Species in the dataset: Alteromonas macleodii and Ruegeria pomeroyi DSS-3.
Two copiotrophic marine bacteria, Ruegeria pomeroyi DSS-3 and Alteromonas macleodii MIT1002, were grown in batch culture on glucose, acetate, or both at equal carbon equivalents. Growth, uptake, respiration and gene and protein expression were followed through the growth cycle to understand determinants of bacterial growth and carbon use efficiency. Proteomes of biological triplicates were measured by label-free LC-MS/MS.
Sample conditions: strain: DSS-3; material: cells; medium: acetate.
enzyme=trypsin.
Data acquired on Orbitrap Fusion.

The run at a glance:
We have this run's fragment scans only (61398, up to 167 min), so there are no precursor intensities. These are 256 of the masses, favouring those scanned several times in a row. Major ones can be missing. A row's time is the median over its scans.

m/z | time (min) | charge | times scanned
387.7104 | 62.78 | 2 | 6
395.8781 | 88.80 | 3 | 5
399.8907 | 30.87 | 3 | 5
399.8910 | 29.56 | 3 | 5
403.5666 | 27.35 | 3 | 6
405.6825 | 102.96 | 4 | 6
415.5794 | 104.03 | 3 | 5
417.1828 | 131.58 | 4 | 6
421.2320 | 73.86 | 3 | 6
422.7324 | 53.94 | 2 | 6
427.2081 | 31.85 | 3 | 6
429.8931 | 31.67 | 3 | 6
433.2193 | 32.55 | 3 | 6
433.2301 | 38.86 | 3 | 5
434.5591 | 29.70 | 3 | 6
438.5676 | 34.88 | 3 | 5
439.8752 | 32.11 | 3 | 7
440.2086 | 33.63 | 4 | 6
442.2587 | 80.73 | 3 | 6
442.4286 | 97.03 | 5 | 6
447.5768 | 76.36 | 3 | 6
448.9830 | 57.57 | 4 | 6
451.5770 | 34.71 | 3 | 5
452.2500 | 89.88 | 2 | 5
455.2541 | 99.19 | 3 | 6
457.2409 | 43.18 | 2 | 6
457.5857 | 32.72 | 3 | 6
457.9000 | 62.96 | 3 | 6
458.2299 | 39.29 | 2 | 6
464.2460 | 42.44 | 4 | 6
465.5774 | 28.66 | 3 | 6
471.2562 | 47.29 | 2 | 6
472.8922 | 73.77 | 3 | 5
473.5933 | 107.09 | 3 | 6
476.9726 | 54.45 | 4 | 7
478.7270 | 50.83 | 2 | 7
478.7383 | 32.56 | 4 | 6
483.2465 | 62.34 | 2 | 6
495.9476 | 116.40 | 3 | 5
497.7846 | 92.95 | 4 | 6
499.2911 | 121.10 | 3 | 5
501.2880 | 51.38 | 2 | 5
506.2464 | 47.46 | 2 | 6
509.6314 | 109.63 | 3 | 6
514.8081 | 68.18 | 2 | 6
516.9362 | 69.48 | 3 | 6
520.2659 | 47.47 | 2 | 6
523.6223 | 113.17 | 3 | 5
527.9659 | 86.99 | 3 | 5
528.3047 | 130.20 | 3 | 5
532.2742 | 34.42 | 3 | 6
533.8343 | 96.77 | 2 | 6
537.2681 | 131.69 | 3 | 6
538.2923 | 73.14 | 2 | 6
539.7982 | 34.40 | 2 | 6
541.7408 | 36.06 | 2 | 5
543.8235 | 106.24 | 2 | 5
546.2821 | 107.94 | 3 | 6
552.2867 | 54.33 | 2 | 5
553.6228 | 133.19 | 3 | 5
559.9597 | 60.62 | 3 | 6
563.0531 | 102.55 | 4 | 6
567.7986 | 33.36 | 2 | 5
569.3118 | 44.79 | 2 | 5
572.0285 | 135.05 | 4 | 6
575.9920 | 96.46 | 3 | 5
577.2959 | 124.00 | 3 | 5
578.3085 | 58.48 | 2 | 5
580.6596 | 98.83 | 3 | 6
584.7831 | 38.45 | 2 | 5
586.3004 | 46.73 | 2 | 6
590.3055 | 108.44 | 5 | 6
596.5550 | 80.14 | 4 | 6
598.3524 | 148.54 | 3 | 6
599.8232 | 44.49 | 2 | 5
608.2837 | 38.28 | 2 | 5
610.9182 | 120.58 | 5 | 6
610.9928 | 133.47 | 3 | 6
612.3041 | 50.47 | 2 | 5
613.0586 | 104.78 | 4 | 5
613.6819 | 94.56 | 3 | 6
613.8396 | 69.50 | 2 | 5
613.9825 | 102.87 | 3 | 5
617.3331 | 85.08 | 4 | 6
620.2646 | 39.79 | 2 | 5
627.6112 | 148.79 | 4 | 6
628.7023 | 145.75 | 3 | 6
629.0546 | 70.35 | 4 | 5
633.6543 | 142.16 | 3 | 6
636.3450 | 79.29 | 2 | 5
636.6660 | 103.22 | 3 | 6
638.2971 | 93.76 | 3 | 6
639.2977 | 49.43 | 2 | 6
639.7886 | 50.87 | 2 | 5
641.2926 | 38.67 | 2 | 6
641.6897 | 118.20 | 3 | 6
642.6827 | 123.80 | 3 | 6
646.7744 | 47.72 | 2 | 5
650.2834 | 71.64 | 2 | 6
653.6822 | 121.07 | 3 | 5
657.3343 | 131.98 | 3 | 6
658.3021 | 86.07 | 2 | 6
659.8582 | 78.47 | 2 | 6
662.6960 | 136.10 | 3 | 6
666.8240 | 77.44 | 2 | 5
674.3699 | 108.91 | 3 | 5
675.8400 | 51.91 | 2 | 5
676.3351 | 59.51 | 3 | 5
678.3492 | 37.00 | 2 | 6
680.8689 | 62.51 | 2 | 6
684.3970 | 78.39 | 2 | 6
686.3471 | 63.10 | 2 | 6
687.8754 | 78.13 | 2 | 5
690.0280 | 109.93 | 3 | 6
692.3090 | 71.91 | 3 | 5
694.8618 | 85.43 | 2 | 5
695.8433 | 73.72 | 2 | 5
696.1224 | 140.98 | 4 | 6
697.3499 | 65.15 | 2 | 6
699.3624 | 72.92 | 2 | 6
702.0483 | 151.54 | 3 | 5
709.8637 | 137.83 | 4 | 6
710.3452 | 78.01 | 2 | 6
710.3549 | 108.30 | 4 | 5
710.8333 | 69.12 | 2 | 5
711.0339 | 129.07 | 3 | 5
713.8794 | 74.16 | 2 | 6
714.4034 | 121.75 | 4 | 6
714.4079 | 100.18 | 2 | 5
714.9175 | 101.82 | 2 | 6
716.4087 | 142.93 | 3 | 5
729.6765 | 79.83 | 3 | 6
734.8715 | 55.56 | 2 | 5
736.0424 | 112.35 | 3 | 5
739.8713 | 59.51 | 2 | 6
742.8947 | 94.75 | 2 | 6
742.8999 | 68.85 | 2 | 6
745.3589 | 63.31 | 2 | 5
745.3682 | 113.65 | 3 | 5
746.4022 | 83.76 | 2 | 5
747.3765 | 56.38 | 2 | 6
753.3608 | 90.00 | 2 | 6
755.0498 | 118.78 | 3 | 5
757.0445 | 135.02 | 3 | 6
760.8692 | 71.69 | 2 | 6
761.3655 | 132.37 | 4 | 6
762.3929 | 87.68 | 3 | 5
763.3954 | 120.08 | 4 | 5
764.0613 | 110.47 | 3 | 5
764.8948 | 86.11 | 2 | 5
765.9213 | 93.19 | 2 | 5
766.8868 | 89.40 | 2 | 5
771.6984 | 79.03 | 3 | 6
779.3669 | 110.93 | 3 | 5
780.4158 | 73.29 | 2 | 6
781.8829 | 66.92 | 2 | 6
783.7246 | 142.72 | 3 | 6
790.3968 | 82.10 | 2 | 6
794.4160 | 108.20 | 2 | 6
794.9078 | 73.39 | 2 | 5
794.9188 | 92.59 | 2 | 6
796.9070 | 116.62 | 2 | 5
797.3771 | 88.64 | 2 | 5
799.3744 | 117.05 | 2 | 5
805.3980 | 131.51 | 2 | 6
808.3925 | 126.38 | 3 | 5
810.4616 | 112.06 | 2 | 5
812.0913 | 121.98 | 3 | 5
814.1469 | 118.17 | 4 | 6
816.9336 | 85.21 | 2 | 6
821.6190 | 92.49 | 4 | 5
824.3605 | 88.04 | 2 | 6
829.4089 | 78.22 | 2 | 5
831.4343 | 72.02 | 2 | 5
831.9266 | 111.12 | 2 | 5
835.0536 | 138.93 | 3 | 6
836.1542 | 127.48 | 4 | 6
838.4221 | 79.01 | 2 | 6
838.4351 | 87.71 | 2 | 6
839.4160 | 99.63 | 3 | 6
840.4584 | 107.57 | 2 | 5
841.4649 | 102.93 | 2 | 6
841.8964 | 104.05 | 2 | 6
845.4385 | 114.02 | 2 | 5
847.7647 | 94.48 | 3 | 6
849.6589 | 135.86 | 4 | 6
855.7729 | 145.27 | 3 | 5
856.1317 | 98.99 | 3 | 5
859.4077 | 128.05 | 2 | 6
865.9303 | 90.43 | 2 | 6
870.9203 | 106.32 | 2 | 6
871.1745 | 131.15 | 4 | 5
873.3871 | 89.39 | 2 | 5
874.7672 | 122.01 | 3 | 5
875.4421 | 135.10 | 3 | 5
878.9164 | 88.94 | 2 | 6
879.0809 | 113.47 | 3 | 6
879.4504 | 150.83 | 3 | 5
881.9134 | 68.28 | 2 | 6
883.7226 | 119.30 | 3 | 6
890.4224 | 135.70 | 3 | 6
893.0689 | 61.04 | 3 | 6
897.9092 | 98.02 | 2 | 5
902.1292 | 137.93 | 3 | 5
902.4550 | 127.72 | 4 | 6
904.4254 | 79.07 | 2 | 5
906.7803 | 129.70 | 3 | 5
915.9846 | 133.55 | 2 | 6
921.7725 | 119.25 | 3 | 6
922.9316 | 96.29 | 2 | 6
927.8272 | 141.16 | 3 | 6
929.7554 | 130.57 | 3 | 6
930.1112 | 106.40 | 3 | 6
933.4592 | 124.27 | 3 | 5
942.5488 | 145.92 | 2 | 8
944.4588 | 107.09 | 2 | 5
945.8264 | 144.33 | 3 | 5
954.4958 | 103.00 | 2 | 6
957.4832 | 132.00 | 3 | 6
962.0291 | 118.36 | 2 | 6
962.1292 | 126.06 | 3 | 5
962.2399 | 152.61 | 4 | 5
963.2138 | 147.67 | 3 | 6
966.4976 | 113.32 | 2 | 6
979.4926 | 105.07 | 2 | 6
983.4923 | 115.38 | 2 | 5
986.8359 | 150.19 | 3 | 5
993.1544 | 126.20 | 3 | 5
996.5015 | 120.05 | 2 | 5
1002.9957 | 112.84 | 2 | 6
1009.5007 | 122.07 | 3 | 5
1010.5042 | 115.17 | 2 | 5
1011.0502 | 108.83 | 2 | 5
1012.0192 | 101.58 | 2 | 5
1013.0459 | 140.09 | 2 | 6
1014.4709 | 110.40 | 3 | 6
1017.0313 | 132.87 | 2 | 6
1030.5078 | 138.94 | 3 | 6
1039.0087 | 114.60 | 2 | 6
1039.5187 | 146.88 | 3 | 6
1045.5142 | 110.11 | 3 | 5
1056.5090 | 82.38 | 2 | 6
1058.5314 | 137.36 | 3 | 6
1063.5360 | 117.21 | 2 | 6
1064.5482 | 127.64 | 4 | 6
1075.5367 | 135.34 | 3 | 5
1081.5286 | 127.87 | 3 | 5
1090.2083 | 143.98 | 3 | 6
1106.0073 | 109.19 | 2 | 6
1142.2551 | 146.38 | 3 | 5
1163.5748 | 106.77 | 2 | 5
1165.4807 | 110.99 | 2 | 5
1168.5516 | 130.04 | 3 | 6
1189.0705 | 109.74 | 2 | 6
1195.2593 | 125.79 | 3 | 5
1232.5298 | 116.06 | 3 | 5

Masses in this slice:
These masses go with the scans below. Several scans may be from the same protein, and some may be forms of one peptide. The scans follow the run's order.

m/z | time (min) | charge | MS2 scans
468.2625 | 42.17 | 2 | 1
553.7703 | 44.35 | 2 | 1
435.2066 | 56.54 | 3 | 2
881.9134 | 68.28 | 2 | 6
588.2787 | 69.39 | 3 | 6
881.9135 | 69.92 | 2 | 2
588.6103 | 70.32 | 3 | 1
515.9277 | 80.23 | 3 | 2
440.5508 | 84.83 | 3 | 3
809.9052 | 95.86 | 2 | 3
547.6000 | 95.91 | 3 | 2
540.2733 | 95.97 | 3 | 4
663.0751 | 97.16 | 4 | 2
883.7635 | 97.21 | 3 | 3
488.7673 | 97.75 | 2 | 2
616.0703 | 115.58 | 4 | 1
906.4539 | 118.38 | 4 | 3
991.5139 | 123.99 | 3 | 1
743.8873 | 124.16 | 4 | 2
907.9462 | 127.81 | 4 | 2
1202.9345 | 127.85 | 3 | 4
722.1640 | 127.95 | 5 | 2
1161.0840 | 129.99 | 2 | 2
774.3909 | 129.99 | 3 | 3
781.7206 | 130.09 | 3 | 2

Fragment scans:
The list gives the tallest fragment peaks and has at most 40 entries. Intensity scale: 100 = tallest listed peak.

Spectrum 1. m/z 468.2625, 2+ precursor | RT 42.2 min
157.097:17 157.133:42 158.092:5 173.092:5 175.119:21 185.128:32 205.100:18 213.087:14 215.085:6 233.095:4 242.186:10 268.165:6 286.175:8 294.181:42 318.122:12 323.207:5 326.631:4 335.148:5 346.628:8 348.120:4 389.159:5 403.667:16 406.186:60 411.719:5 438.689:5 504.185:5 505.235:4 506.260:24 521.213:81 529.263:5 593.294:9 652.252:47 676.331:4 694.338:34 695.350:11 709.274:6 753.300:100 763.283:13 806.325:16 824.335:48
Possible peptides: {"LKTSPDFK": 0.99}
Annotation: b2 = 242.186, y2 = 294.181, y7(2+) = 411.719, y4 = 506.260, y5 = 593.294, y6-H2O = 676.331, y6 = 694.338
Likely also present: LATMDAC[Carbamidomethyl]R/2 at m/z 469.21, with y1 = 175.119, b2 = 185.128, b3 = 286.175, y2 = 335.148, y3 = 406.186, y4 = 521.213, y5 = 652.252, y6 = 753.300, y7 = 824.335

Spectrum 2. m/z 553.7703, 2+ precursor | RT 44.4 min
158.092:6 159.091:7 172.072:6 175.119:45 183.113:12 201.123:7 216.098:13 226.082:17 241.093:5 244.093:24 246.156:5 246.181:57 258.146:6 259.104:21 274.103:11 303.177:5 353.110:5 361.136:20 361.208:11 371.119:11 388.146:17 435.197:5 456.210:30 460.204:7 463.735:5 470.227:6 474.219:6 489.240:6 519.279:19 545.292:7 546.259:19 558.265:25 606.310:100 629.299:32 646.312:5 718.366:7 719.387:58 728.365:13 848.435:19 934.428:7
Possible peptides: {"SGNELSSADVK": 0.99}
Annotation: internal GN = 172.072, internal LS-H2O = 183.113, internal LS = 201.123, internal NE-CO = 216.098, internal NE-H2O = 226.082, b3-H2O = 241.093, internal NE = 244.093, y2 = 246.181, b3 = 259.104, internal SAD = 274.103, internal SSAD = 361.136, y3 = 361.208, b4-NH3 = 371.119, b4 = 388.146, y5 = 519.279, y6 = 606.310, y7 = 719.387, y8 = 848.435

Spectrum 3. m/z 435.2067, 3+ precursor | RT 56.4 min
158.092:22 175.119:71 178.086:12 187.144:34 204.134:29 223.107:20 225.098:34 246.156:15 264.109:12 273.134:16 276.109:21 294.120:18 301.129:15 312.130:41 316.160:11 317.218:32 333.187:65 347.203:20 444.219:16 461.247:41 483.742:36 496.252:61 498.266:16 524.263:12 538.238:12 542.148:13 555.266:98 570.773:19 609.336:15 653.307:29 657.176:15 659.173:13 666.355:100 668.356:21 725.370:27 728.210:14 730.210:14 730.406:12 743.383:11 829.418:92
Possible peptides: {"YSSHYGLYSAR": 0.99}
Annotation: y1-NH3 = 158.092, y1 = 175.119, a2 = 223.107, internal SH = 225.098, y2 = 246.156, internal HY-CO = 273.134, internal SSH-H2O = 294.120, internal HY = 301.129, internal SSH = 312.130, y3-NH3 = 316.160, y3 = 333.187, y8(2+) = 483.742, y4 = 496.252, y10(2+) = 570.773, y5 = 609.336, y6 = 666.355, y7 = 829.418

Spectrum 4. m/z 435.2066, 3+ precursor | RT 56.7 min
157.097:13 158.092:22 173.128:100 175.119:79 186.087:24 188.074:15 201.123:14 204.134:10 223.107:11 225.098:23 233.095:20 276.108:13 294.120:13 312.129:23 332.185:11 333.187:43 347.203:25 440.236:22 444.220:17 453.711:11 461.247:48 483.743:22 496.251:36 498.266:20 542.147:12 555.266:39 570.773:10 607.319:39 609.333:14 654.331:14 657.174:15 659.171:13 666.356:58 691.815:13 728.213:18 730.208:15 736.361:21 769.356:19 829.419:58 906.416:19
The same precursor as scan 3 and at about the same time. Recurring here: that scan's y1, y3, y4, y5, y6, y7, y8(2+) and y10(2+).
Possible peptides: {"YSSHYGLYSAR": 0.99}
Annotation: y1-NH3 = 158.092, y1 = 175.119, a2 = 223.107, b2-H2O = 233.095, internal SSH-H2O = 294.120, internal SSH = 312.129, y3 = 333.187, y8(2+) = 483.743, y4 = 496.251, y10(2+) = 570.773, y5 = 609.333, y6 = 666.356, y7 = 829.419
Likely also present: SIGVGQYQHDVDQHR/4 at m/z 435.46, with b2 = 201.123, y3 = 440.236, y4 = 555.266, y5 = 654.331, y6 = 769.356, y7 = 906.416

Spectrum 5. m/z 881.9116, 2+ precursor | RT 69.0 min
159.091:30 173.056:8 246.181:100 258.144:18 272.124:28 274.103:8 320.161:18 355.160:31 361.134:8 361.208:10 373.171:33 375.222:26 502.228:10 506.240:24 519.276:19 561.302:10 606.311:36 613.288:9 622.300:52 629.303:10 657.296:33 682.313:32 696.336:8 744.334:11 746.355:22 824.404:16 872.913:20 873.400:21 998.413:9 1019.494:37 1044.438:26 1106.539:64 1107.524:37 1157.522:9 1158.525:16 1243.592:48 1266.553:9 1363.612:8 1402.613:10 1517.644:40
Against scan 2, this peptide measures about 656.28 Da heavier. The peaks in common include scan 2's y2, y3, y5 and y6. Moved by the same mass: scan 2's b4 to 1044.438 (b10 here).
Possible peptides: {"DGVTFHSGNELSSADVK": 0.99}
Annotation: b2 = 173.056, y2 = 246.181, internal GVT = 258.144, b3 = 272.124, internal SAD = 274.103, b4-H2O = 355.160, internal SSAD = 361.134, y3 = 361.208, b4 = 373.171, b5-H2O = 502.228, y5 = 519.276, y6 = 606.311, y12-H2O(2+) = 613.288, y12(2+) = 622.300, a6 = 629.303, b6 = 657.296, b7 = 744.334, y14(2+) = 746.355, y16(2+) = 824.404, parent-H2O(2+) = 872.913, parent-NH3(2+) = 873.400, y10 = 1019.494, b10 = 1044.438, y11 = 1106.539, b11 = 1157.522, y12 = 1243.592, b14 = 1402.613, b15 = 1517.644

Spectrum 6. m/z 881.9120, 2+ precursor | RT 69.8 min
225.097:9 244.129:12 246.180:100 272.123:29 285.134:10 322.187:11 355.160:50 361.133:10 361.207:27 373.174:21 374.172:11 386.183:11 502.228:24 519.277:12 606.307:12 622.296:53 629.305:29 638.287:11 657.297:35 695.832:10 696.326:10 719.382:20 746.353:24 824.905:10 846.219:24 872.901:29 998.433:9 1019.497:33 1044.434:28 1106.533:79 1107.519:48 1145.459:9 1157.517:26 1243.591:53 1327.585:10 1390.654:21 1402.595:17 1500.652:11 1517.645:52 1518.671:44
Same precursor as scan 5. Shared peaks include that scan's y3, y5, y6, y10, y11, y12, y12(2+) and y14(2+).
Possible peptides: {"DGVTFHSGNELSSADVK": 0.99}
Annotation: internal HS = 225.097, a3 = 244.129, y2 = 246.180, b3 = 272.123, internal FH = 285.134, b4-H2O = 355.160, internal SSAD = 361.133, y3 = 361.207, b4 = 373.174, internal TFH = 386.183, b5-H2O = 502.228, y5 = 519.277, y6 = 606.307, y12(2+) = 622.296, a6 = 629.305, b6 = 657.297, y13(2+) = 695.832, y14(2+) = 746.353, parent-H2O(2+) = 872.901, y10 = 1019.497, b10 = 1044.434, y11 = 1106.533, b11 = 1157.517, y12 = 1243.591, y13 = 1390.654, b15 = 1517.645

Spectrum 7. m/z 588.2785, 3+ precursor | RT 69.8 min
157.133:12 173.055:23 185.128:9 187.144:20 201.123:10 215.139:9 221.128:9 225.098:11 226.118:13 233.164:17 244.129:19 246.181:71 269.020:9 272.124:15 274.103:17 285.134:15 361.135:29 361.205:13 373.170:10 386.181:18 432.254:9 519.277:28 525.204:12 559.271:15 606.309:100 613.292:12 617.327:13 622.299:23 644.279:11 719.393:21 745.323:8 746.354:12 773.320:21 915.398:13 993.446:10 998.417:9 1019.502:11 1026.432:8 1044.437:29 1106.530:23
The same neutral mass as scan 6, in a different charge state and at about the same time. Recurring here: scan 6's y2, y3, y5, y6, y10, y11, y12(2+) and y14(2+).
Possible peptides: {"DGVTFHSGNELSSADVK": 0.99}
Annotation: b2 = 173.055, internal VT = 201.123, internal HS = 225.098, a3 = 244.129, y2 = 246.181, b3 = 272.124, internal SAD = 274.103, internal FH = 285.134, internal SSAD = 361.135, y3 = 361.205, b4 = 373.170, internal TFH = 386.181, y5 = 519.277, y6 = 606.309, y12-H2O(2+) = 613.292, y12(2+) = 622.299, y7 = 719.393, y14(2+) = 746.354, b9 = 915.398, y10 = 1019.502, b10-H2O = 1026.432, b10 = 1044.437, y11 = 1106.530

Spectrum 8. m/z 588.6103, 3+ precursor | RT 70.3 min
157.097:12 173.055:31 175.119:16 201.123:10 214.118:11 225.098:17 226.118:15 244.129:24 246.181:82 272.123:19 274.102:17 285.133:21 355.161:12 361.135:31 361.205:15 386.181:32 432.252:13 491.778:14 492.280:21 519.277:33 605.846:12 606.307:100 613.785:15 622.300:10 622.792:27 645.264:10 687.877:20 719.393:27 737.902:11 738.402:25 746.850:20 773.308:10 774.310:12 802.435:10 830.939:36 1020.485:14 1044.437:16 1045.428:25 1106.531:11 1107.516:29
Relative to scan 7, this peptide measures about 1.00 Da heavier. Recurring here: that scan's b2, b3, y2, y3, y5, y6 and y7. Shifted by that mass, divided by the ion's charge: scan 7's b10 to 1045.428, y10 to 1020.485, y11 to 1107.516, y12(2+) to 622.792, y14(2+) to 746.850.
Possible peptides: {"DGVTFHSGN[Deamidated]ELSSADVK": 0.85, "DGVTFHSGNELSSADVK with an M+1 precursor": 0.10}
Annotation (first sequence): internal GV = 157.097, b2 = 173.055, internal VT = 201.123, internal HS = 225.098, a3 = 244.129, y2 = 246.181, b3 = 272.123, internal SAD = 274.102, internal FH = 285.133, b4-H2O = 355.161, internal SSAD = 361.135, y3 = 361.205, internal TFH = 386.181, y5 = 519.277, y6 = 606.307, y12-H2O(2+) = 613.785, y12(2+) = 622.792, y7 = 719.393, y14(2+) = 746.850, y10 = 1020.485, b10 = 1045.428, y11 = 1107.516

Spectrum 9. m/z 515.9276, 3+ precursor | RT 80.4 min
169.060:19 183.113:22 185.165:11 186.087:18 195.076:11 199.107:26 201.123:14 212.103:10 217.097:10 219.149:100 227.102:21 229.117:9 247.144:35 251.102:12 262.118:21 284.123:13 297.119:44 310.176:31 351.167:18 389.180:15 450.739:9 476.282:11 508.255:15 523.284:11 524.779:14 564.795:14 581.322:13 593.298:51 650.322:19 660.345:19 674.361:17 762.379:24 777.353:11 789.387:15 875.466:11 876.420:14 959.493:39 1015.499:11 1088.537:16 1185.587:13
Possible peptides: {"VFNPEGLEHNVYK": 0.99}
Annotation: internal PE-CO = 199.107, internal NP = 212.103, a2 = 219.149, internal PE = 227.102, b2 = 247.144, internal FN = 262.118, internal PEG = 284.123, y2 = 310.176, y4 = 523.284, y10(2+) = 593.298, y11(2+) = 650.322, y5 = 660.345, y6 = 789.387, y8 = 959.493, y9 = 1088.537, y10 = 1185.587

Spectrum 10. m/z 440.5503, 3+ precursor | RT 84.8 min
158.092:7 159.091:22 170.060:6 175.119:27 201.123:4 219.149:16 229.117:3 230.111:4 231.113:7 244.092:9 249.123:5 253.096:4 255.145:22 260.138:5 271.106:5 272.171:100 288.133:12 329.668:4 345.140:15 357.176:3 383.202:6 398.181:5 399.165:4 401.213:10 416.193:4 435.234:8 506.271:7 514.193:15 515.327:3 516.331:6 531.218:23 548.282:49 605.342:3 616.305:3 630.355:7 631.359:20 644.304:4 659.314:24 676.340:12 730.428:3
Possible peptides: {"WTQDLQFEPR": 0.99}
Annotation: y1-NH3 = 158.092, imm(W) = 159.091, y1 = 175.119, internal DL-CO = 201.123, internal DL = 229.117, internal TQ = 230.111, internal QD = 244.092, y2-NH3 = 255.145, a2 = 260.138, y2 = 272.171, b2 = 288.133, y5-H2O(2+) = 329.668, internal TQD = 345.140, internal QDL = 357.176, y3-H2O = 383.202, b3-H2O = 398.181, b3-NH3 = 399.165, y3 = 401.213, b3 = 416.193, b4-NH3 = 514.193, b4 = 531.218, y4 = 548.282, a5 = 616.305, b5 = 644.304, y5-NH3 = 659.314, y5 = 676.340

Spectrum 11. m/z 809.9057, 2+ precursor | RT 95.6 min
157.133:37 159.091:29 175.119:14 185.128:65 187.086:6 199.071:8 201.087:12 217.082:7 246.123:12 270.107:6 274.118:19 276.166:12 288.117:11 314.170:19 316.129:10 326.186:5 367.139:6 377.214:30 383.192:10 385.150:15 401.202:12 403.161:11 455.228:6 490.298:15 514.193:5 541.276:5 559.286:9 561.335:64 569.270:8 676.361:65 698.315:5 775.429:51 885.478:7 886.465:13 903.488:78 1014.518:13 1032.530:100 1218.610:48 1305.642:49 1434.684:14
Possible peptides: {"LAESWEQVDALTTR": 0.99}
Annotation: a2 = 157.133, imm(W) = 159.091, y1 = 175.119, b2 = 185.128, internal ES-H2O = 199.071, internal AE = 201.087, internal ES = 217.082, internal SW-CO = 246.123, internal AES-H2O = 270.107, internal SW = 274.118, y2 = 276.166, internal AES = 288.117, b3 = 314.170, internal WE = 316.129, y3 = 377.214, b4-H2O = 383.192, internal ESW-H2O = 385.150, b4 = 401.202, internal ESW = 403.161, y4 = 490.298, y5 = 561.335, b5-H2O = 569.270, y6 = 676.361, b6-H2O = 698.315, y7 = 775.429, y8-H2O = 885.478, y8-NH3 = 886.465, y8 = 903.488, y9-H2O = 1014.518, y9 = 1032.530, y10 = 1218.610, y11 = 1305.642, y12 = 1434.684

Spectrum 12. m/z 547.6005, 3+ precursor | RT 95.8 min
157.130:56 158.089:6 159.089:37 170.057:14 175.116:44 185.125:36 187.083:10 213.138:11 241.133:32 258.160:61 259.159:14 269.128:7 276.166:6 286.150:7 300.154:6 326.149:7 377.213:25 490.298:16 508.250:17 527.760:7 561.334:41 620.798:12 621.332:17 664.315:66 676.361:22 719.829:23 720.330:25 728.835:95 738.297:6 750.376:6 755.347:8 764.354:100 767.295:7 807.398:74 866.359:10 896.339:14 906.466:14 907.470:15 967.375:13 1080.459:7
Compared with scan 11, this peptide measures about 21.98 Da heavier. Shared peaks include that scan's b2, y1, y2, y3, y4, y5 and y6.
Possible peptides: {"LAESWEQVDALTTR, carrying a sodium ion in place of a proton (+21.982 Da) at an undetermined site": 0.90}
Annotation: y1 = 175.116, b2 = 185.125, y2 = 276.166, internal DAL = 300.154, y3 = 377.213, y4 = 490.298, y9(2+) = 527.760, y5 = 561.334, y10(2+) = 620.798, y11(2+) = 664.315, y6 = 676.361, y12-H2O(2+) = 719.829, y12-H2O(2+) isotope = 720.330, y12(2+) = 728.835, y13-H2O(2+) = 755.347, y13(2+) = 764.354, b7 = 866.359, b9 = 1080.459

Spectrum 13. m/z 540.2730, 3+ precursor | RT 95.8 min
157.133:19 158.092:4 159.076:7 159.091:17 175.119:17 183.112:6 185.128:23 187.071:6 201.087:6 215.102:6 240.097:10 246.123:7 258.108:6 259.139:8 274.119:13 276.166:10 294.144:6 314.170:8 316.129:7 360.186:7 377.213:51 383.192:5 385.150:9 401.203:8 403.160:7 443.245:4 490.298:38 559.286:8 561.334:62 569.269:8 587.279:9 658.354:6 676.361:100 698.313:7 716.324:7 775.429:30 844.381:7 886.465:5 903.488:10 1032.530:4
Same neutral mass as scan 11, at another charge and at about the same time. Shared peaks include scan 11's y2, y3, y4, y5, y6, y7, y8 and y9.
Possible peptides: {"LAESWEQVDALTTR": 0.99}
Annotation: a2 = 157.133, y1-NH3 = 158.092, internal DA-CO = 159.076, imm(W) = 159.091, y1 = 175.119, b2 = 185.128, internal DA = 187.071, internal AE = 201.087, internal VD = 215.102, internal EQ-H2O = 240.097, internal SW-CO = 246.123, internal EQ = 258.108, y2-NH3 = 259.139, internal SW = 274.119, y2 = 276.166, b3 = 314.170, internal WE = 316.129, y3-NH3 = 360.186, y3 = 377.213, b4-H2O = 383.192, internal ESW-H2O = 385.150, b4 = 401.203, internal ESW = 403.160, y8-H2O(2+) = 443.245, y4 = 490.298, a5 = 559.286, y5 = 561.334, b5-H2O = 569.269, b5 = 587.279, y6-H2O = 658.354, y6 = 676.361, b6-H2O = 698.313, b6 = 716.324, y7 = 775.429, b7 = 844.381, y8-NH3 = 886.465, y8 = 903.488, y9 = 1032.530

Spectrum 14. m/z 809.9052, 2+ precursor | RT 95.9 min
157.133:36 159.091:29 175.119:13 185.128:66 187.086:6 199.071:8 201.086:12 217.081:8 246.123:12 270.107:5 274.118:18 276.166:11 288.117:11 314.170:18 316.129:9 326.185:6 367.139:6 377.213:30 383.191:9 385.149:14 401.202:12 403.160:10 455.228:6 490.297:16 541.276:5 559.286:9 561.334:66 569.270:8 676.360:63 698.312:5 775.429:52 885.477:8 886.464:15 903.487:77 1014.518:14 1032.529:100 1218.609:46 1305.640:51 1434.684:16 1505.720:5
Same precursor as scan 11 and at about the same time. Recurring here: scan 11's y5, y6, y7, y8, y9, y10, y11 and y12.
Possible peptides: {"LAESWEQVDALTTR": 0.99}
Annotation: a2 = 157.133, imm(W) = 159.091, y1 = 175.119, b2 = 185.128, internal ES-H2O = 199.071, internal AE = 201.086, internal ES = 217.081, internal SW-CO = 246.123, internal AES-H2O = 270.107, internal SW = 274.118, y2 = 276.166, internal AES = 288.117, b3 = 314.170, internal WE = 316.129, y3 = 377.213, b4-H2O = 383.191, internal ESW-H2O = 385.149, b4 = 401.202, internal ESW = 403.160, y4 = 490.297, y5 = 561.334, b5-H2O = 569.270, y6 = 676.360, b6-H2O = 698.312, y7 = 775.429, y8-H2O = 885.477, y8-NH3 = 886.464, y8 = 903.487, y9-H2O = 1014.518, y9 = 1032.529, y10 = 1218.609, y11 = 1305.640, y12 = 1434.684, y13 = 1505.720

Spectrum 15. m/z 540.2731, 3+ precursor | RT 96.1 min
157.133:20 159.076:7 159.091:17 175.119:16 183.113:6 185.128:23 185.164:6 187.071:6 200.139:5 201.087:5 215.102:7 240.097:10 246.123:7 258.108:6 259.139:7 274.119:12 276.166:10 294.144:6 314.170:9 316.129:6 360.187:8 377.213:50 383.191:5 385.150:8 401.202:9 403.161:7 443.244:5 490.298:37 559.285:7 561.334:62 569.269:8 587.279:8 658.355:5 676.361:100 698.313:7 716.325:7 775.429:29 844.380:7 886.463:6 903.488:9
Same precursor as scan 13 and at about the same time. Recurring here: that scan's y1, y2, y3, y4, y5, y6, y7 and y8.
Possible peptides: {"LAESWEQVDALTTR": 0.99}
Annotation: a2 = 157.133, internal DA-CO = 159.076, imm(W) = 159.091, y1 = 175.119, b2 = 185.128, internal DA = 187.071, internal AE = 201.087, internal VD = 215.102, internal EQ-H2O = 240.097, internal SW-CO = 246.123, internal EQ = 258.108, y2-NH3 = 259.139, internal SW = 274.119, y2 = 276.166, b3 = 314.170, internal WE = 316.129, y3-NH3 = 360.187, y3 = 377.213, b4-H2O = 383.191, internal ESW-H2O = 385.150, b4 = 401.202, internal ESW = 403.161, y8-H2O(2+) = 443.244, y4 = 490.298, a5 = 559.285, y5 = 561.334, b5-H2O = 569.269, b5 = 587.279, y6-H2O = 658.355, y6 = 676.361, b6-H2O = 698.313, b6 = 716.325, y7 = 775.429, b7 = 844.380, y8-NH3 = 886.463, y8 = 903.488

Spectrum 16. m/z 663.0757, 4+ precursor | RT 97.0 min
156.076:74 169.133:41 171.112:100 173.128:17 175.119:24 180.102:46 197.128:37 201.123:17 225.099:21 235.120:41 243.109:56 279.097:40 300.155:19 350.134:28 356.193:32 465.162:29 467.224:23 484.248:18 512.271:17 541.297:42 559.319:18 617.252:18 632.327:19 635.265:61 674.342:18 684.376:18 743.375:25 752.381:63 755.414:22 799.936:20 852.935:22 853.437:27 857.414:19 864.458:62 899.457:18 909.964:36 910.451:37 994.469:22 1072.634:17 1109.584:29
Possible peptides: {"VAYDADPVSLDPHEQLSGGTLQLSH": 0.90}
Annotation: y1 = 156.076, internal PV-CO = 169.133, b2 = 171.112, internal SL-CO = 173.128, internal PV = 197.128, internal SL = 201.123, y2-H2O = 225.099, internal PH = 235.120, y2 = 243.109, internal YD = 279.097, internal AYD = 350.134, y3 = 356.193, internal YDAD = 465.162, y4-NH3 = 467.224, y4 = 484.248, internal PVSLD = 512.271, b6-H2O = 617.252, b6 = 635.265, y14-H2O(2+) = 743.375, y14(2+) = 752.381, y9 = 899.457

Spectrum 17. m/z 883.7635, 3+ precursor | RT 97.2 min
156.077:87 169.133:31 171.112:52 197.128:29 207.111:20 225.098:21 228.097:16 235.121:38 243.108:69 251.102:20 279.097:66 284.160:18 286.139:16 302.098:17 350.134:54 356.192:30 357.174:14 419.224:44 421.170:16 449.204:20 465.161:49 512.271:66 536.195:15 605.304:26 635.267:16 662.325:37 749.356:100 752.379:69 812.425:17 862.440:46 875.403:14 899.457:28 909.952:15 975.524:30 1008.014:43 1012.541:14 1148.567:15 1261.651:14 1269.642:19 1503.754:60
Same neutral mass as scan 16, at another charge and at about the same time. Recurring here: that scan's b2, b6, y1, y2, y3, y9 and y14(2+).
Possible peptides: {"VAYDADPVSLDPHEQLSGGTLQLSH": 0.99}
Annotation: y1 = 156.077, internal PV-CO = 169.133, b2 = 171.112, internal PV = 197.128, y2-H2O = 225.098, internal PH = 235.121, y2 = 243.108, internal YD-CO = 251.102, internal YD = 279.097, internal PVS = 284.160, internal DAD = 302.098, internal AYD = 350.134, y3 = 356.192, internal AYDA = 421.170, b4 = 449.204, internal YDAD = 465.161, internal PVSLD = 512.271, internal PHEQL = 605.304, b6 = 635.267, y14(2+) = 752.379, y8 = 812.425, y9 = 899.457, y17(2+) = 909.952, y19(2+) = 1008.014, y10 = 1012.541, y12 = 1269.642, y14 = 1503.754

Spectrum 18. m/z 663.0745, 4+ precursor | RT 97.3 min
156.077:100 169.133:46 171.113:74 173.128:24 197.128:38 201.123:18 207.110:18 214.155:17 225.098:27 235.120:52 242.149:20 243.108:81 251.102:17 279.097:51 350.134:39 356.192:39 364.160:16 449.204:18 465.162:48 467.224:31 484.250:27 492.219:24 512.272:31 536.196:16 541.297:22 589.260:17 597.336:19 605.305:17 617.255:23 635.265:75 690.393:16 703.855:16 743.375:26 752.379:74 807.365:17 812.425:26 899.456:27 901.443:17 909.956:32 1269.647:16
Same neutral mass as scan 17, in a different charge state and at about the same time. Recurring here: scan 17's y1, y2, y3, y8, y9, y12, y14(2+) and y17(2+).
Possible peptides: {"VAYDADPVSLDPHEQLSGGTLQLSH": 0.99}
Annotation: y1 = 156.077, internal PV-CO = 169.133, b2 = 171.113, internal SL-CO = 173.128, internal PV = 197.128, internal SL = 201.123, internal QL-CO = 214.155, y2-H2O = 225.098, internal PH = 235.120, internal QL = 242.149, y2 = 243.108, internal YD-CO = 251.102, internal YD = 279.097, internal AYD = 350.134, y3 = 356.192, internal PHE = 364.160, b4 = 449.204, internal YDAD = 465.162, y4-NH3 = 467.224, y4 = 484.250, internal PHEQ = 492.219, internal PVSLD = 512.272, y5 = 597.336, internal PHEQL = 605.305, b6-H2O = 617.255, b6 = 635.265, y13(2+) = 703.855, y14-H2O(2+) = 743.375, y14(2+) = 752.379, y8 = 812.425, y9 = 899.456, y17-NH3(2+) = 901.443, y17(2+) = 909.956, y12 = 1269.647

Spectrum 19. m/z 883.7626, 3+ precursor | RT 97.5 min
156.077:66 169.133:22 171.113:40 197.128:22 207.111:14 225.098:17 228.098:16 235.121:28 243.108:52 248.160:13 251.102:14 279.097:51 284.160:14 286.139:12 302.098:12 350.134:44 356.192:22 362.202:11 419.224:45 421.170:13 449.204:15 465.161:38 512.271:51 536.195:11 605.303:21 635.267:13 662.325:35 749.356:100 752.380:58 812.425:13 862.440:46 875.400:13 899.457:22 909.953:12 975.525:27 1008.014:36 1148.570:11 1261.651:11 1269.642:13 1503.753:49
The same precursor as scan 17 and at about the same time. The peaks in common include that scan's y3, y8, y9, y12, y14, y14(2+), y17(2+) and y19(2+).
Possible peptides: {"VAYDADPVSLDPHEQLSGGTLQLSH": 0.90}
Annotation: y1 = 156.077, b2 = 171.113, y2-H2O = 225.098, y2 = 243.108, internal PVS = 284.160, internal DAD = 302.098, internal AYD = 350.134, y3 = 356.192, internal AYDA = 421.170, b4 = 449.204, internal YDAD = 465.161, internal PVSLD = 512.271, internal PHEQL = 605.303, b6 = 635.267, y14(2+) = 752.380, y8 = 812.425, y9 = 899.457, y17(2+) = 909.953, y19(2+) = 1008.014, y12 = 1269.642, y14 = 1503.753

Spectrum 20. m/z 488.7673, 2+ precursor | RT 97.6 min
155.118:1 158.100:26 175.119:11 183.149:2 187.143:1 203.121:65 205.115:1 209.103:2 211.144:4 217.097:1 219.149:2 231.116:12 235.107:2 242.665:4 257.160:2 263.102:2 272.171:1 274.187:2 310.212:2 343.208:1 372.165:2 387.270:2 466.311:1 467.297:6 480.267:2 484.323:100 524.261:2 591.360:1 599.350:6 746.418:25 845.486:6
Possible peptides: {"MVFDPLVR": 0.99}
Annotation: y1 = 175.119, internal PL-CO = 183.149, a2 = 203.121, internal PL = 211.144, b2 = 231.116, internal FD-CO = 235.107, y4(2+) = 242.665, y2-NH3 = 257.160, internal FD = 263.102, y2 = 274.187, internal PLV = 310.212, y3 = 387.270, y4-H2O = 466.311, y4-NH3 = 467.297, y4 = 484.323, y5 = 599.350, y6 = 746.418, y7 = 845.486

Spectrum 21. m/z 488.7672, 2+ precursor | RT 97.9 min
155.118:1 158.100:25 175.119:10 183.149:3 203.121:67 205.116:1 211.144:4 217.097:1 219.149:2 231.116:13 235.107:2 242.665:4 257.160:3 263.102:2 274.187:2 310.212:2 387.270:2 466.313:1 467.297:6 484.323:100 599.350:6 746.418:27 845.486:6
The same precursor as scan 20 and at about the same time. Recurring here: that scan's y1, y2, y3, y4, y4(2+), y5, y6 and y7.
Possible peptides: {"MVFDPLVR": 0.99}
Annotation: y1 = 175.119, internal PL-CO = 183.149, a2 = 203.121, internal PL = 211.144, b2 = 231.116, internal FD-CO = 235.107, y4(2+) = 242.665, y2-NH3 = 257.160, internal FD = 263.102, y2 = 274.187, internal PLV = 310.212, y3 = 387.270, y4-H2O = 466.313, y4-NH3 = 467.297, y4 = 484.323, y5 = 599.350, y6 = 746.418, y7 = 845.486

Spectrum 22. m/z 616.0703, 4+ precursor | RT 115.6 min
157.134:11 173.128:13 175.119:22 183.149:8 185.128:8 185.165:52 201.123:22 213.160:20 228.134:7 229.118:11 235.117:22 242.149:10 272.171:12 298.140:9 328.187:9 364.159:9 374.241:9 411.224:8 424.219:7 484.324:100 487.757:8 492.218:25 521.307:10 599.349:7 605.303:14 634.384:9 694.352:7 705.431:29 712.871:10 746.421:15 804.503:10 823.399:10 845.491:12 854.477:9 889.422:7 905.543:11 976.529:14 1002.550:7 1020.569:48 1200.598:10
Relative to scan 20, this peptide measures about 1484.73 Da heavier. The peaks in common include scan 20's y1, y4, y5, y6 and y7.
Possible peptides: {"PHEQLSGGTLQLSHMVFDPLVR": 0.99}
Annotation: internal LS-CO = 173.128, y1 = 175.119, internal LV-CO = 185.165, internal LS = 201.123, internal LV = 213.160, b2 = 235.117, internal QL = 242.149, b3 = 364.159, y4 = 484.324, b4 = 492.218, y5 = 599.349, b5 = 605.303, y12-NH3(2+) = 712.871, y6 = 746.421, y7 = 845.491, b9-H2O = 889.422, y8 = 976.529, y10 = 1200.598

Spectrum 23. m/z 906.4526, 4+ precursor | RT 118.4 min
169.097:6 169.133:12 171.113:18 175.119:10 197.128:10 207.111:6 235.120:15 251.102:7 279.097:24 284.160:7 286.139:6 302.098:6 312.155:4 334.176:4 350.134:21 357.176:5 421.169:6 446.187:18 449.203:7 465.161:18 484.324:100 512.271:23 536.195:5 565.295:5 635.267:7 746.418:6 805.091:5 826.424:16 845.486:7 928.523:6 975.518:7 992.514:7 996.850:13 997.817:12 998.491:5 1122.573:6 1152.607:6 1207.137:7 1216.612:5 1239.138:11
Against scan 16, the neutral mass is about 973.51 Da heavier. Recurring here: scan 16's b2 and b6. Moved by the same mass, divided by the ion's charge: scan 16's y2 to 1216.612 (y10 here), y14(2+) to 1239.138 (y22(2+) here).
Possible peptides: {"VAYDADPVSLDPHEQLSGGTLQLSHM[Oxidation]VFDPLVR": 0.90}
Annotation: internal PV-CO = 169.133, b2 = 171.113, y1 = 175.119, internal PV = 197.128, internal PH = 235.120, internal YD-CO = 251.102, internal YD = 279.097, internal PVS = 284.160, internal DAD = 302.098, internal DPV = 312.155, b3 = 334.176, internal AYD = 350.134, internal AYDA = 421.169, b4 = 449.203, internal YDAD = 465.161, y4 = 484.324, internal PVSLD = 512.271, y9(2+) = 565.295, b6 = 635.267, y6 = 746.418, y22(3+) = 826.424, y7 = 845.486, y8-CH4SO = 928.523, y8 = 992.514, y27(3+) = 996.850, y10-CH4SO = 1152.607, y22-CH4SO(2+) = 1207.137, y10 = 1216.612, y22(2+) = 1239.138

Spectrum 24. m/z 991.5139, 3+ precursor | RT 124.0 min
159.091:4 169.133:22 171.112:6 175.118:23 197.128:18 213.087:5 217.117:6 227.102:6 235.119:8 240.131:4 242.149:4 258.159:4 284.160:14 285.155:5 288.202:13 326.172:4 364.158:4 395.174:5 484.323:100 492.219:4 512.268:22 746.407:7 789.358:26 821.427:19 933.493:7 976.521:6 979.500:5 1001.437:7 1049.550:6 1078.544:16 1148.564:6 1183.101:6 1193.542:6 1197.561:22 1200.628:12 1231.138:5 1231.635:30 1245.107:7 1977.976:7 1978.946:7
Compared with scan 22, the neutral mass is about 511.27 Da heavier. Recurring here: scan 22's y1, y4, y6 and y8.
Possible peptides: {"PVSLDPHEQLSGGTLQLSHMVFDPLVR": 0.90}
Annotation: a2 = 169.133, y1 = 175.118, b2 = 197.128, internal DP = 213.087, internal PH = 235.119, internal QL = 242.149, b3 = 284.160, internal LDP = 326.172, internal PHE = 364.158, y4 = 484.323, internal PHEQ = 492.219, b5 = 512.268, y6 = 746.407, b16-H2O(2+) = 821.427, y8 = 976.521, y19(2+) = 1049.550, y10 = 1200.628, y22(2+) = 1231.138, b23(2+) = 1245.107

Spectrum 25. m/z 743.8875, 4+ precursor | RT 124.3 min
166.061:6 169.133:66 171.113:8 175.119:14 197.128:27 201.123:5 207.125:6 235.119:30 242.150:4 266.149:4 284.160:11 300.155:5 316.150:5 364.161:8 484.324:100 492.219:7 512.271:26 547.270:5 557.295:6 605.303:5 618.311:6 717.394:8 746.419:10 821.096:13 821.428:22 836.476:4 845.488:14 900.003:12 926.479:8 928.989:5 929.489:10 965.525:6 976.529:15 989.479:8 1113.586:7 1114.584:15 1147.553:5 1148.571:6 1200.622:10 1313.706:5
The same neutral mass as scan 24, in a different charge state and at about the same time. The peaks in common include scan 24's b2, b3, b5, y1, y4, y6, y8 and y10.
Possible peptides: {"PVSLDPHEQLSGGTLQLSHMVFDPLVR": 0.90}
Annotation: a2 = 169.133, y1 = 175.119, b2 = 197.128, internal SL = 201.123, internal PH-CO = 207.125, internal PH = 235.119, internal QL = 242.150, b3-H2O = 266.149, b3 = 284.160, internal SLD = 316.150, internal PHE = 364.161, y4 = 484.324, internal PHEQ = 492.219, b5 = 512.271, y9(2+) = 557.295, internal PHEQL = 605.303, y6 = 746.419, y22(3+) = 821.096, y22(3+) isotope = 821.428, y7 = 845.488, y17(2+) = 928.989, y17(2+) isotope = 929.489, y8 = 976.529, y9 = 1113.586, y10 = 1200.622, y11 = 1313.706

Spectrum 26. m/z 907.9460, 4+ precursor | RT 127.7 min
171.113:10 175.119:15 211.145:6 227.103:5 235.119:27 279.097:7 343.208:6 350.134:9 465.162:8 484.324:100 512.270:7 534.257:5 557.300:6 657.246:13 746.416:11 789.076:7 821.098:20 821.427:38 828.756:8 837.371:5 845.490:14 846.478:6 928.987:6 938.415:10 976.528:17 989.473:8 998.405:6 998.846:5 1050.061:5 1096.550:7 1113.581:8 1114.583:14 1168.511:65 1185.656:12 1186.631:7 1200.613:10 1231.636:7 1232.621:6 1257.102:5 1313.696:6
Possible peptides: {"VAYDADPVSLDPHEQLSGGTLQLSHMVFDPLVR + a sodium ion in place of a proton (+21.982 Da) (site open)": 0.40, "anything else": 0.60}
Annotation: b2 = 171.113, y1 = 175.119, internal PL = 211.145, internal PH = 235.119, y4 = 484.324, internal PVSLD = 512.270, y9(2+) = 557.300, b6 = 657.246, y6 = 746.416, y22(3+) = 821.098, y22(3+) isotope = 821.427, y7 = 845.490, y17(2+) = 928.987, y8 = 976.528, y9-NH3 = 1096.550, y9 = 1113.581, b11 = 1168.511, y10 = 1200.613, y11 = 1313.696

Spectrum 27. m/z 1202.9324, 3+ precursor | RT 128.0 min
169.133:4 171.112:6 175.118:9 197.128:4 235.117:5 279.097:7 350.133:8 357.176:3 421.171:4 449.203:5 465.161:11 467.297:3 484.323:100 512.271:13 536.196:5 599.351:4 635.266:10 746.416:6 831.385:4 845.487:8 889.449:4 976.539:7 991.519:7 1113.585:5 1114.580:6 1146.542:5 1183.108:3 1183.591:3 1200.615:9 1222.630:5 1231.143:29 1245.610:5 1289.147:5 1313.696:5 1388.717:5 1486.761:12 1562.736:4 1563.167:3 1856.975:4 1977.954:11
Relative to scan 23, the neutral mass is about 16.01 Da lighter. The peaks in common include scan 23's b2, b4, b6, y1, y4, y6 and y7. Moved by the same mass, divided by the ion's charge: scan 23's y10 to 1200.615, y22(2+) to 1231.143.
Possible peptides: {"VAYDADPVSLDPHEQLSGGTLQLSHMVFDPLVR": 0.90}
Annotation: internal PV-CO = 169.133, b2 = 171.112, y1 = 175.118, internal PV = 197.128, internal PH = 235.117, internal YD = 279.097, internal AYD = 350.133, internal AYDA = 421.171, b4 = 449.203, internal YDAD = 465.161, y4-NH3 = 467.297, y4 = 484.323, internal PVSLD = 512.271, y5 = 599.351, b6 = 635.266, y6 = 746.416, b8 = 831.385, y7 = 845.487, y8 = 976.539, y9 = 1113.585, y9 isotope = 1114.580, b11 = 1146.542, y10-NH3 = 1183.591, y10 = 1200.615, y22-NH3(2+) = 1222.630, y22(2+) = 1231.143, y11 = 1313.696, y25(2+) = 1388.717, y27(2+) = 1486.761, y17 = 1856.975

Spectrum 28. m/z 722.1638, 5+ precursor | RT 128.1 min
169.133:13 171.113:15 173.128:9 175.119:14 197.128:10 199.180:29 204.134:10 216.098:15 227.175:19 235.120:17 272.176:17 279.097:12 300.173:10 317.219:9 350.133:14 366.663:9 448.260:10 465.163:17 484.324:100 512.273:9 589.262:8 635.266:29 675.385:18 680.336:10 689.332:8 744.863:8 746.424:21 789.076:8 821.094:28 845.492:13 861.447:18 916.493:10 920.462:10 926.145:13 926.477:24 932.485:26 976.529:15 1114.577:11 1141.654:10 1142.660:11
The same neutral mass as scan 27, in a different charge state and at about the same time. The peaks in common include that scan's b2, b6, y1, y4, y6, y7 and y8.
Possible peptides: {"VAYDADPVSLDPHEQLSGGTLQLSHMVFDPLVR": 0.90}
Annotation: b2 = 171.113, y1 = 175.119, internal GGT = 216.098, internal AYD = 350.133, internal YDAD = 465.163, y4 = 484.324, internal PVSLD = 512.273, b6 = 635.266, y6 = 746.424, y22(3+) = 821.094, y7 = 845.492, y25(3+) = 926.145, y25(3+) isotope = 926.477, y8 = 976.529
Likely also present: ILEGFKPEYESTVSQQLADAGAVMLGK/4 at m/z 721.12, with y2 = 204.134, b2 = 227.175, y3 = 317.219, y4 = 448.260, y7 = 675.385, y9 = 861.447, y10 = 932.485

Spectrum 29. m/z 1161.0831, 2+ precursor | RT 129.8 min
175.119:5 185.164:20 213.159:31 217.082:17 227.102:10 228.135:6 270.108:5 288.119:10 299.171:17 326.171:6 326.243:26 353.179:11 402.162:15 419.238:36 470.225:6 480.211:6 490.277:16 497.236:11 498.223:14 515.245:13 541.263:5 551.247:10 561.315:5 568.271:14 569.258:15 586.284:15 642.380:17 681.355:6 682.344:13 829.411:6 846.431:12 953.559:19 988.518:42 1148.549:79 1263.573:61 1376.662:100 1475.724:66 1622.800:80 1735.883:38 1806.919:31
Possible peptides: {"SEANLALFVLDC[Carbamidomethyl]PSAATAAPFR": 0.99}
Annotation: y1 = 175.119, internal VL-CO = 185.164, internal VL = 213.159, b2 = 217.082, internal NL = 228.135, b3-H2O = 270.108, b3 = 288.119, internal ANL = 299.171, b4 = 402.162, y3 = 419.238, y4 = 490.277, b5-H2O = 497.236, b5-NH3 = 498.223, b5 = 515.245, y5 = 561.315, b6-H2O = 568.271, b6-NH3 = 569.258, b6 = 586.284, b7-H2O = 681.355, b7-NH3 = 682.344, b8-NH3 = 829.411, b8 = 846.431, y10 = 988.518, y11 = 1148.549, y12 = 1263.573, y13 = 1376.662, y14 = 1475.724, y15 = 1622.800, y16 = 1735.883, y17 = 1806.919

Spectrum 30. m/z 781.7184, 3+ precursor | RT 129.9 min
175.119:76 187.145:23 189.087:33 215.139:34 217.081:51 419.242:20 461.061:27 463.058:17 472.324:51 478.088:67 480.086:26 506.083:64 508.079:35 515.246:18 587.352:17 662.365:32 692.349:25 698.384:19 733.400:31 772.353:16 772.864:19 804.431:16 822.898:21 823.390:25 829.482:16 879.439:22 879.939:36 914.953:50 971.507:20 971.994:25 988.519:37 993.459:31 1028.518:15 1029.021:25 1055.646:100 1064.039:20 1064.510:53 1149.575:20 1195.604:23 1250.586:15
Compared with scan 29, the neutral mass is about 21.98 Da heavier. The peaks in common include scan 29's b2, b5, y1, y3 and y10.
Possible peptides: {"SEANLALFVLDC[Carbamidomethyl]PSAATAAPFR with a sodium ion in place of a proton (+21.982 Da) (unlocalised)": 0.90}
Annotation: y1 = 175.119, a2 = 189.087, b2 = 217.081, y3 = 419.242, b5 = 515.246, y6 = 662.365, y7 = 733.400, y8 = 804.431, y15(2+) = 822.898, y16(2+) = 879.439, y16(2+) isotope = 879.939, y17(2+) = 914.953, y18(2+) = 971.507, y10 = 988.519, y19(2+) = 1028.518, y19(2+) isotope = 1029.021, y20(2+) = 1064.039, b11 = 1195.604

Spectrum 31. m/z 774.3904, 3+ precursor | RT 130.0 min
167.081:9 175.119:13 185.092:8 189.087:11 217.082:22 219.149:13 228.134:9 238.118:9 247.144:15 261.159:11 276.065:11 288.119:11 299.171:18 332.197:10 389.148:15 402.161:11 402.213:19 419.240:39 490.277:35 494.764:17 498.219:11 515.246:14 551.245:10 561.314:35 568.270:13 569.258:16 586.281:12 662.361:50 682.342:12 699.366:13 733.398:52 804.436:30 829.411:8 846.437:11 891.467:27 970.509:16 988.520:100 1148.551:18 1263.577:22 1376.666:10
Same neutral mass as scan 29, in a different charge state and at about the same time. Shared peaks include scan 29's y1, y3, y4, y5, y10, y11, y12 and y13.
Possible peptides: {"SEANLALFVLDC[Carbamidomethyl]PSAATAAPFR": 0.99}
Annotation: internal PS-H2O = 167.081, y1 = 175.119, internal PS = 185.092, a2 = 189.087, b2 = 217.082, internal FV-CO = 219.149, internal NL = 228.134, internal FV = 247.144, internal LF = 261.159, internal DC[Carbamidomethyl] = 276.065, b3 = 288.119, internal ANL = 299.171, internal ALF = 332.197, internal LDC[Carbamidomethyl] = 389.148, b4 = 402.161, y3-NH3 = 402.213, y3 = 419.240, y4 = 490.277, y10(2+) = 494.764, b5-NH3 = 498.219, b5 = 515.246, y5 = 561.314, b6-H2O = 568.270, b6-NH3 = 569.258, b6 = 586.281, y6 = 662.361, b7-NH3 = 682.342, b7 = 699.366, y7 = 733.398, y8 = 804.436, b8-NH3 = 829.411, b8 = 846.437, y9 = 891.467, y10-H2O = 970.509, y10 = 988.520, y11 = 1148.551, y12 = 1263.577, y13 = 1376.666

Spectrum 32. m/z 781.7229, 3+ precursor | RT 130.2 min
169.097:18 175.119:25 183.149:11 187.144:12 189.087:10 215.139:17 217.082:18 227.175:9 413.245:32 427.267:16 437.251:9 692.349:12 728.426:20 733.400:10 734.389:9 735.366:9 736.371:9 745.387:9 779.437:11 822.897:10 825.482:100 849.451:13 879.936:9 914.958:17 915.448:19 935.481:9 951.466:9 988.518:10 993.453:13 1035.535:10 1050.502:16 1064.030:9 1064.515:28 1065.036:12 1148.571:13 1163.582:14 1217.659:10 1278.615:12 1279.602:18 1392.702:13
Possible peptides: {"SEANLALFVLDC[Carbamidomethyl]PSAATAAPFR + a sodium ion in place of a proton (+21.982 Da) (site open)": 0.40, "anything else": 0.60}
Annotation: y1 = 175.119, a2 = 189.087, b2 = 217.082, y7 = 733.400, y15(2+) = 822.897, y17(2+) = 914.958, y10 = 988.518, y20(2+) = 1064.030

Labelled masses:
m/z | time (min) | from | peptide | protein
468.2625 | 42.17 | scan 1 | LKTSPDFK | Oligopeptide/dipeptide ABC transporter, periplasmic substrate-binding protein (Q5LLZ1)
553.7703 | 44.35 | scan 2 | SGNELSSADVK | Oligopeptide/dipeptide ABC transporter, periplasmic substrate-binding protein (Q5LLZ1)
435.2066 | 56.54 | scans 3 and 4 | YSSHYGLYSAR | Uncharacterized protein (V5UZ14)
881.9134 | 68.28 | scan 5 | DGVTFHSGNELSSADVK | Oligopeptide/dipeptide ABC transporter, periplasmic substrate-binding protein (Q5LLZ1)
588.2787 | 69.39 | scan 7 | DGVTFHSGNELSSADVK | Oligopeptide/dipeptide ABC transporter, periplasmic substrate-binding protein (Q5LLZ1)
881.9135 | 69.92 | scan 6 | DGVTFHSGNELSSADVK | Oligopeptide/dipeptide ABC transporter, periplasmic substrate-binding protein (Q5LLZ1)
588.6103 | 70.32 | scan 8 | DGVTFHSGN[Deamidated]ELSSADVK | Oligopeptide/dipeptide ABC transporter, periplasmic substrate-binding protein (Q5LLZ1)
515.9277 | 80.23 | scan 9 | VFNPEGLEHNVYK | Uncharacterized protein (V5UZ14)
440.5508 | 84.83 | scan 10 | WTQDLQFEPR | Oligopeptide/dipeptide ABC transporter, periplasmic substrate-binding protein (Q5LLZ1)
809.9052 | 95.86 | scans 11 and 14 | LAESWEQVDALTTR | Oligopeptide/dipeptide ABC transporter, periplasmic substrate-binding protein (Q5LLZ1)
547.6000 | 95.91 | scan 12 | LAESWEQVDALTTR with a sodium ion in place of a proton (+21.982 Da) (unlocalised) | Oligopeptide/dipeptide ABC transporter, periplasmic substrate-binding protein (Q5LLZ1)
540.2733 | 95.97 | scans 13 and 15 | LAESWEQVDALTTR | Oligopeptide/dipeptide ABC transporter, periplasmic substrate-binding protein (Q5LLZ1)
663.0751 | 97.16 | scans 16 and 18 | VAYDADPVSLDPHEQLSGGTLQLSH | Oligopeptide/dipeptide ABC transporter, periplasmic substrate-binding protein (Q5LLZ1)
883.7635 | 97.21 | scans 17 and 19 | VAYDADPVSLDPHEQLSGGTLQLSH | Oligopeptide/dipeptide ABC transporter, periplasmic substrate-binding protein (Q5LLZ1)
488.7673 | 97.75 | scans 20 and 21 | MVFDPLVR | Oligopeptide/dipeptide ABC transporter, periplasmic substrate-binding protein (Q5LLZ1)
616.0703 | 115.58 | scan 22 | PHEQLSGGTLQLSHMVFDPLVR | Oligopeptide/dipeptide ABC transporter, periplasmic substrate-binding protein (Q5LLZ1)
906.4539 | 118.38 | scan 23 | VAYDADPVSLDPHEQLSGGTLQLSHM[Oxidation]VFDPLVR | Oligopeptide/dipeptide ABC transporter, periplasmic substrate-binding protein (Q5LLZ1)
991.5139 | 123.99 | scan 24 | PVSLDPHEQLSGGTLQLSHMVFDPLVR | Oligopeptide/dipeptide ABC transporter, periplasmic substrate-binding protein (Q5LLZ1)
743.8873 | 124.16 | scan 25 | PVSLDPHEQLSGGTLQLSHMVFDPLVR | Oligopeptide/dipeptide ABC transporter, periplasmic substrate-binding protein (Q5LLZ1)
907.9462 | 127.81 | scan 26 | VAYDADPVSLDPHEQLSGGTLQLSHMVFDPLVR with a sodium ion in place of a proton (+21.982 Da); the site is not settled (only a guess) | Oligopeptide/dipeptide ABC transporter, periplasmic substrate-binding protein (Q5LLZ1), if the peptide is right
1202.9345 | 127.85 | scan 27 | VAYDADPVSLDPHEQLSGGTLQLSHMVFDPLVR | Oligopeptide/dipeptide ABC transporter, periplasmic substrate-binding protein (Q5LLZ1)
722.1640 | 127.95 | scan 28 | VAYDADPVSLDPHEQLSGGTLQLSHMVFDPLVR | Oligopeptide/dipeptide ABC transporter, periplasmic substrate-binding protein (Q5LLZ1)
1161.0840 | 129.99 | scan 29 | SEANLALFVLDC[Carbamidomethyl]PSAATAAPFR | Uncharacterized protein (V5UZ14)
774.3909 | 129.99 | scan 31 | SEANLALFVLDC[Carbamidomethyl]PSAATAAPFR | Uncharacterized protein (V5UZ14)
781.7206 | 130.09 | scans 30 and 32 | SEANLALFVLDC[Carbamidomethyl]PSAATAAPFR plus a sodium ion in place of a proton (+21.982 Da), site not determined | Uncharacterized protein (V5UZ14)

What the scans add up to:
- Scans 1, 2, 5, 6, 7, 8, 10, 11, 12, 13, 14, 15, 16, 17, 18, 19, 20, 21, 22, 23, 24, 25, 27 and 28: 10 peptides of Oligopeptide/dipeptide ABC transporter, periplasmic substrate-binding protein (SPO3774, Q5LLZ1). These scans cover residues 30-86, 91-107 and 113-120 of its 519 residues. Scan 26 may belong here too.
- Scans 3, 4, 9, 29, 30 and 31: 3 peptides of Uncharacterized protein (SPO1412a, V5UZ14). These scans cover residues 55-65, 74-95 and 145-157 of its 221 residues. Scan 32 may belong here too.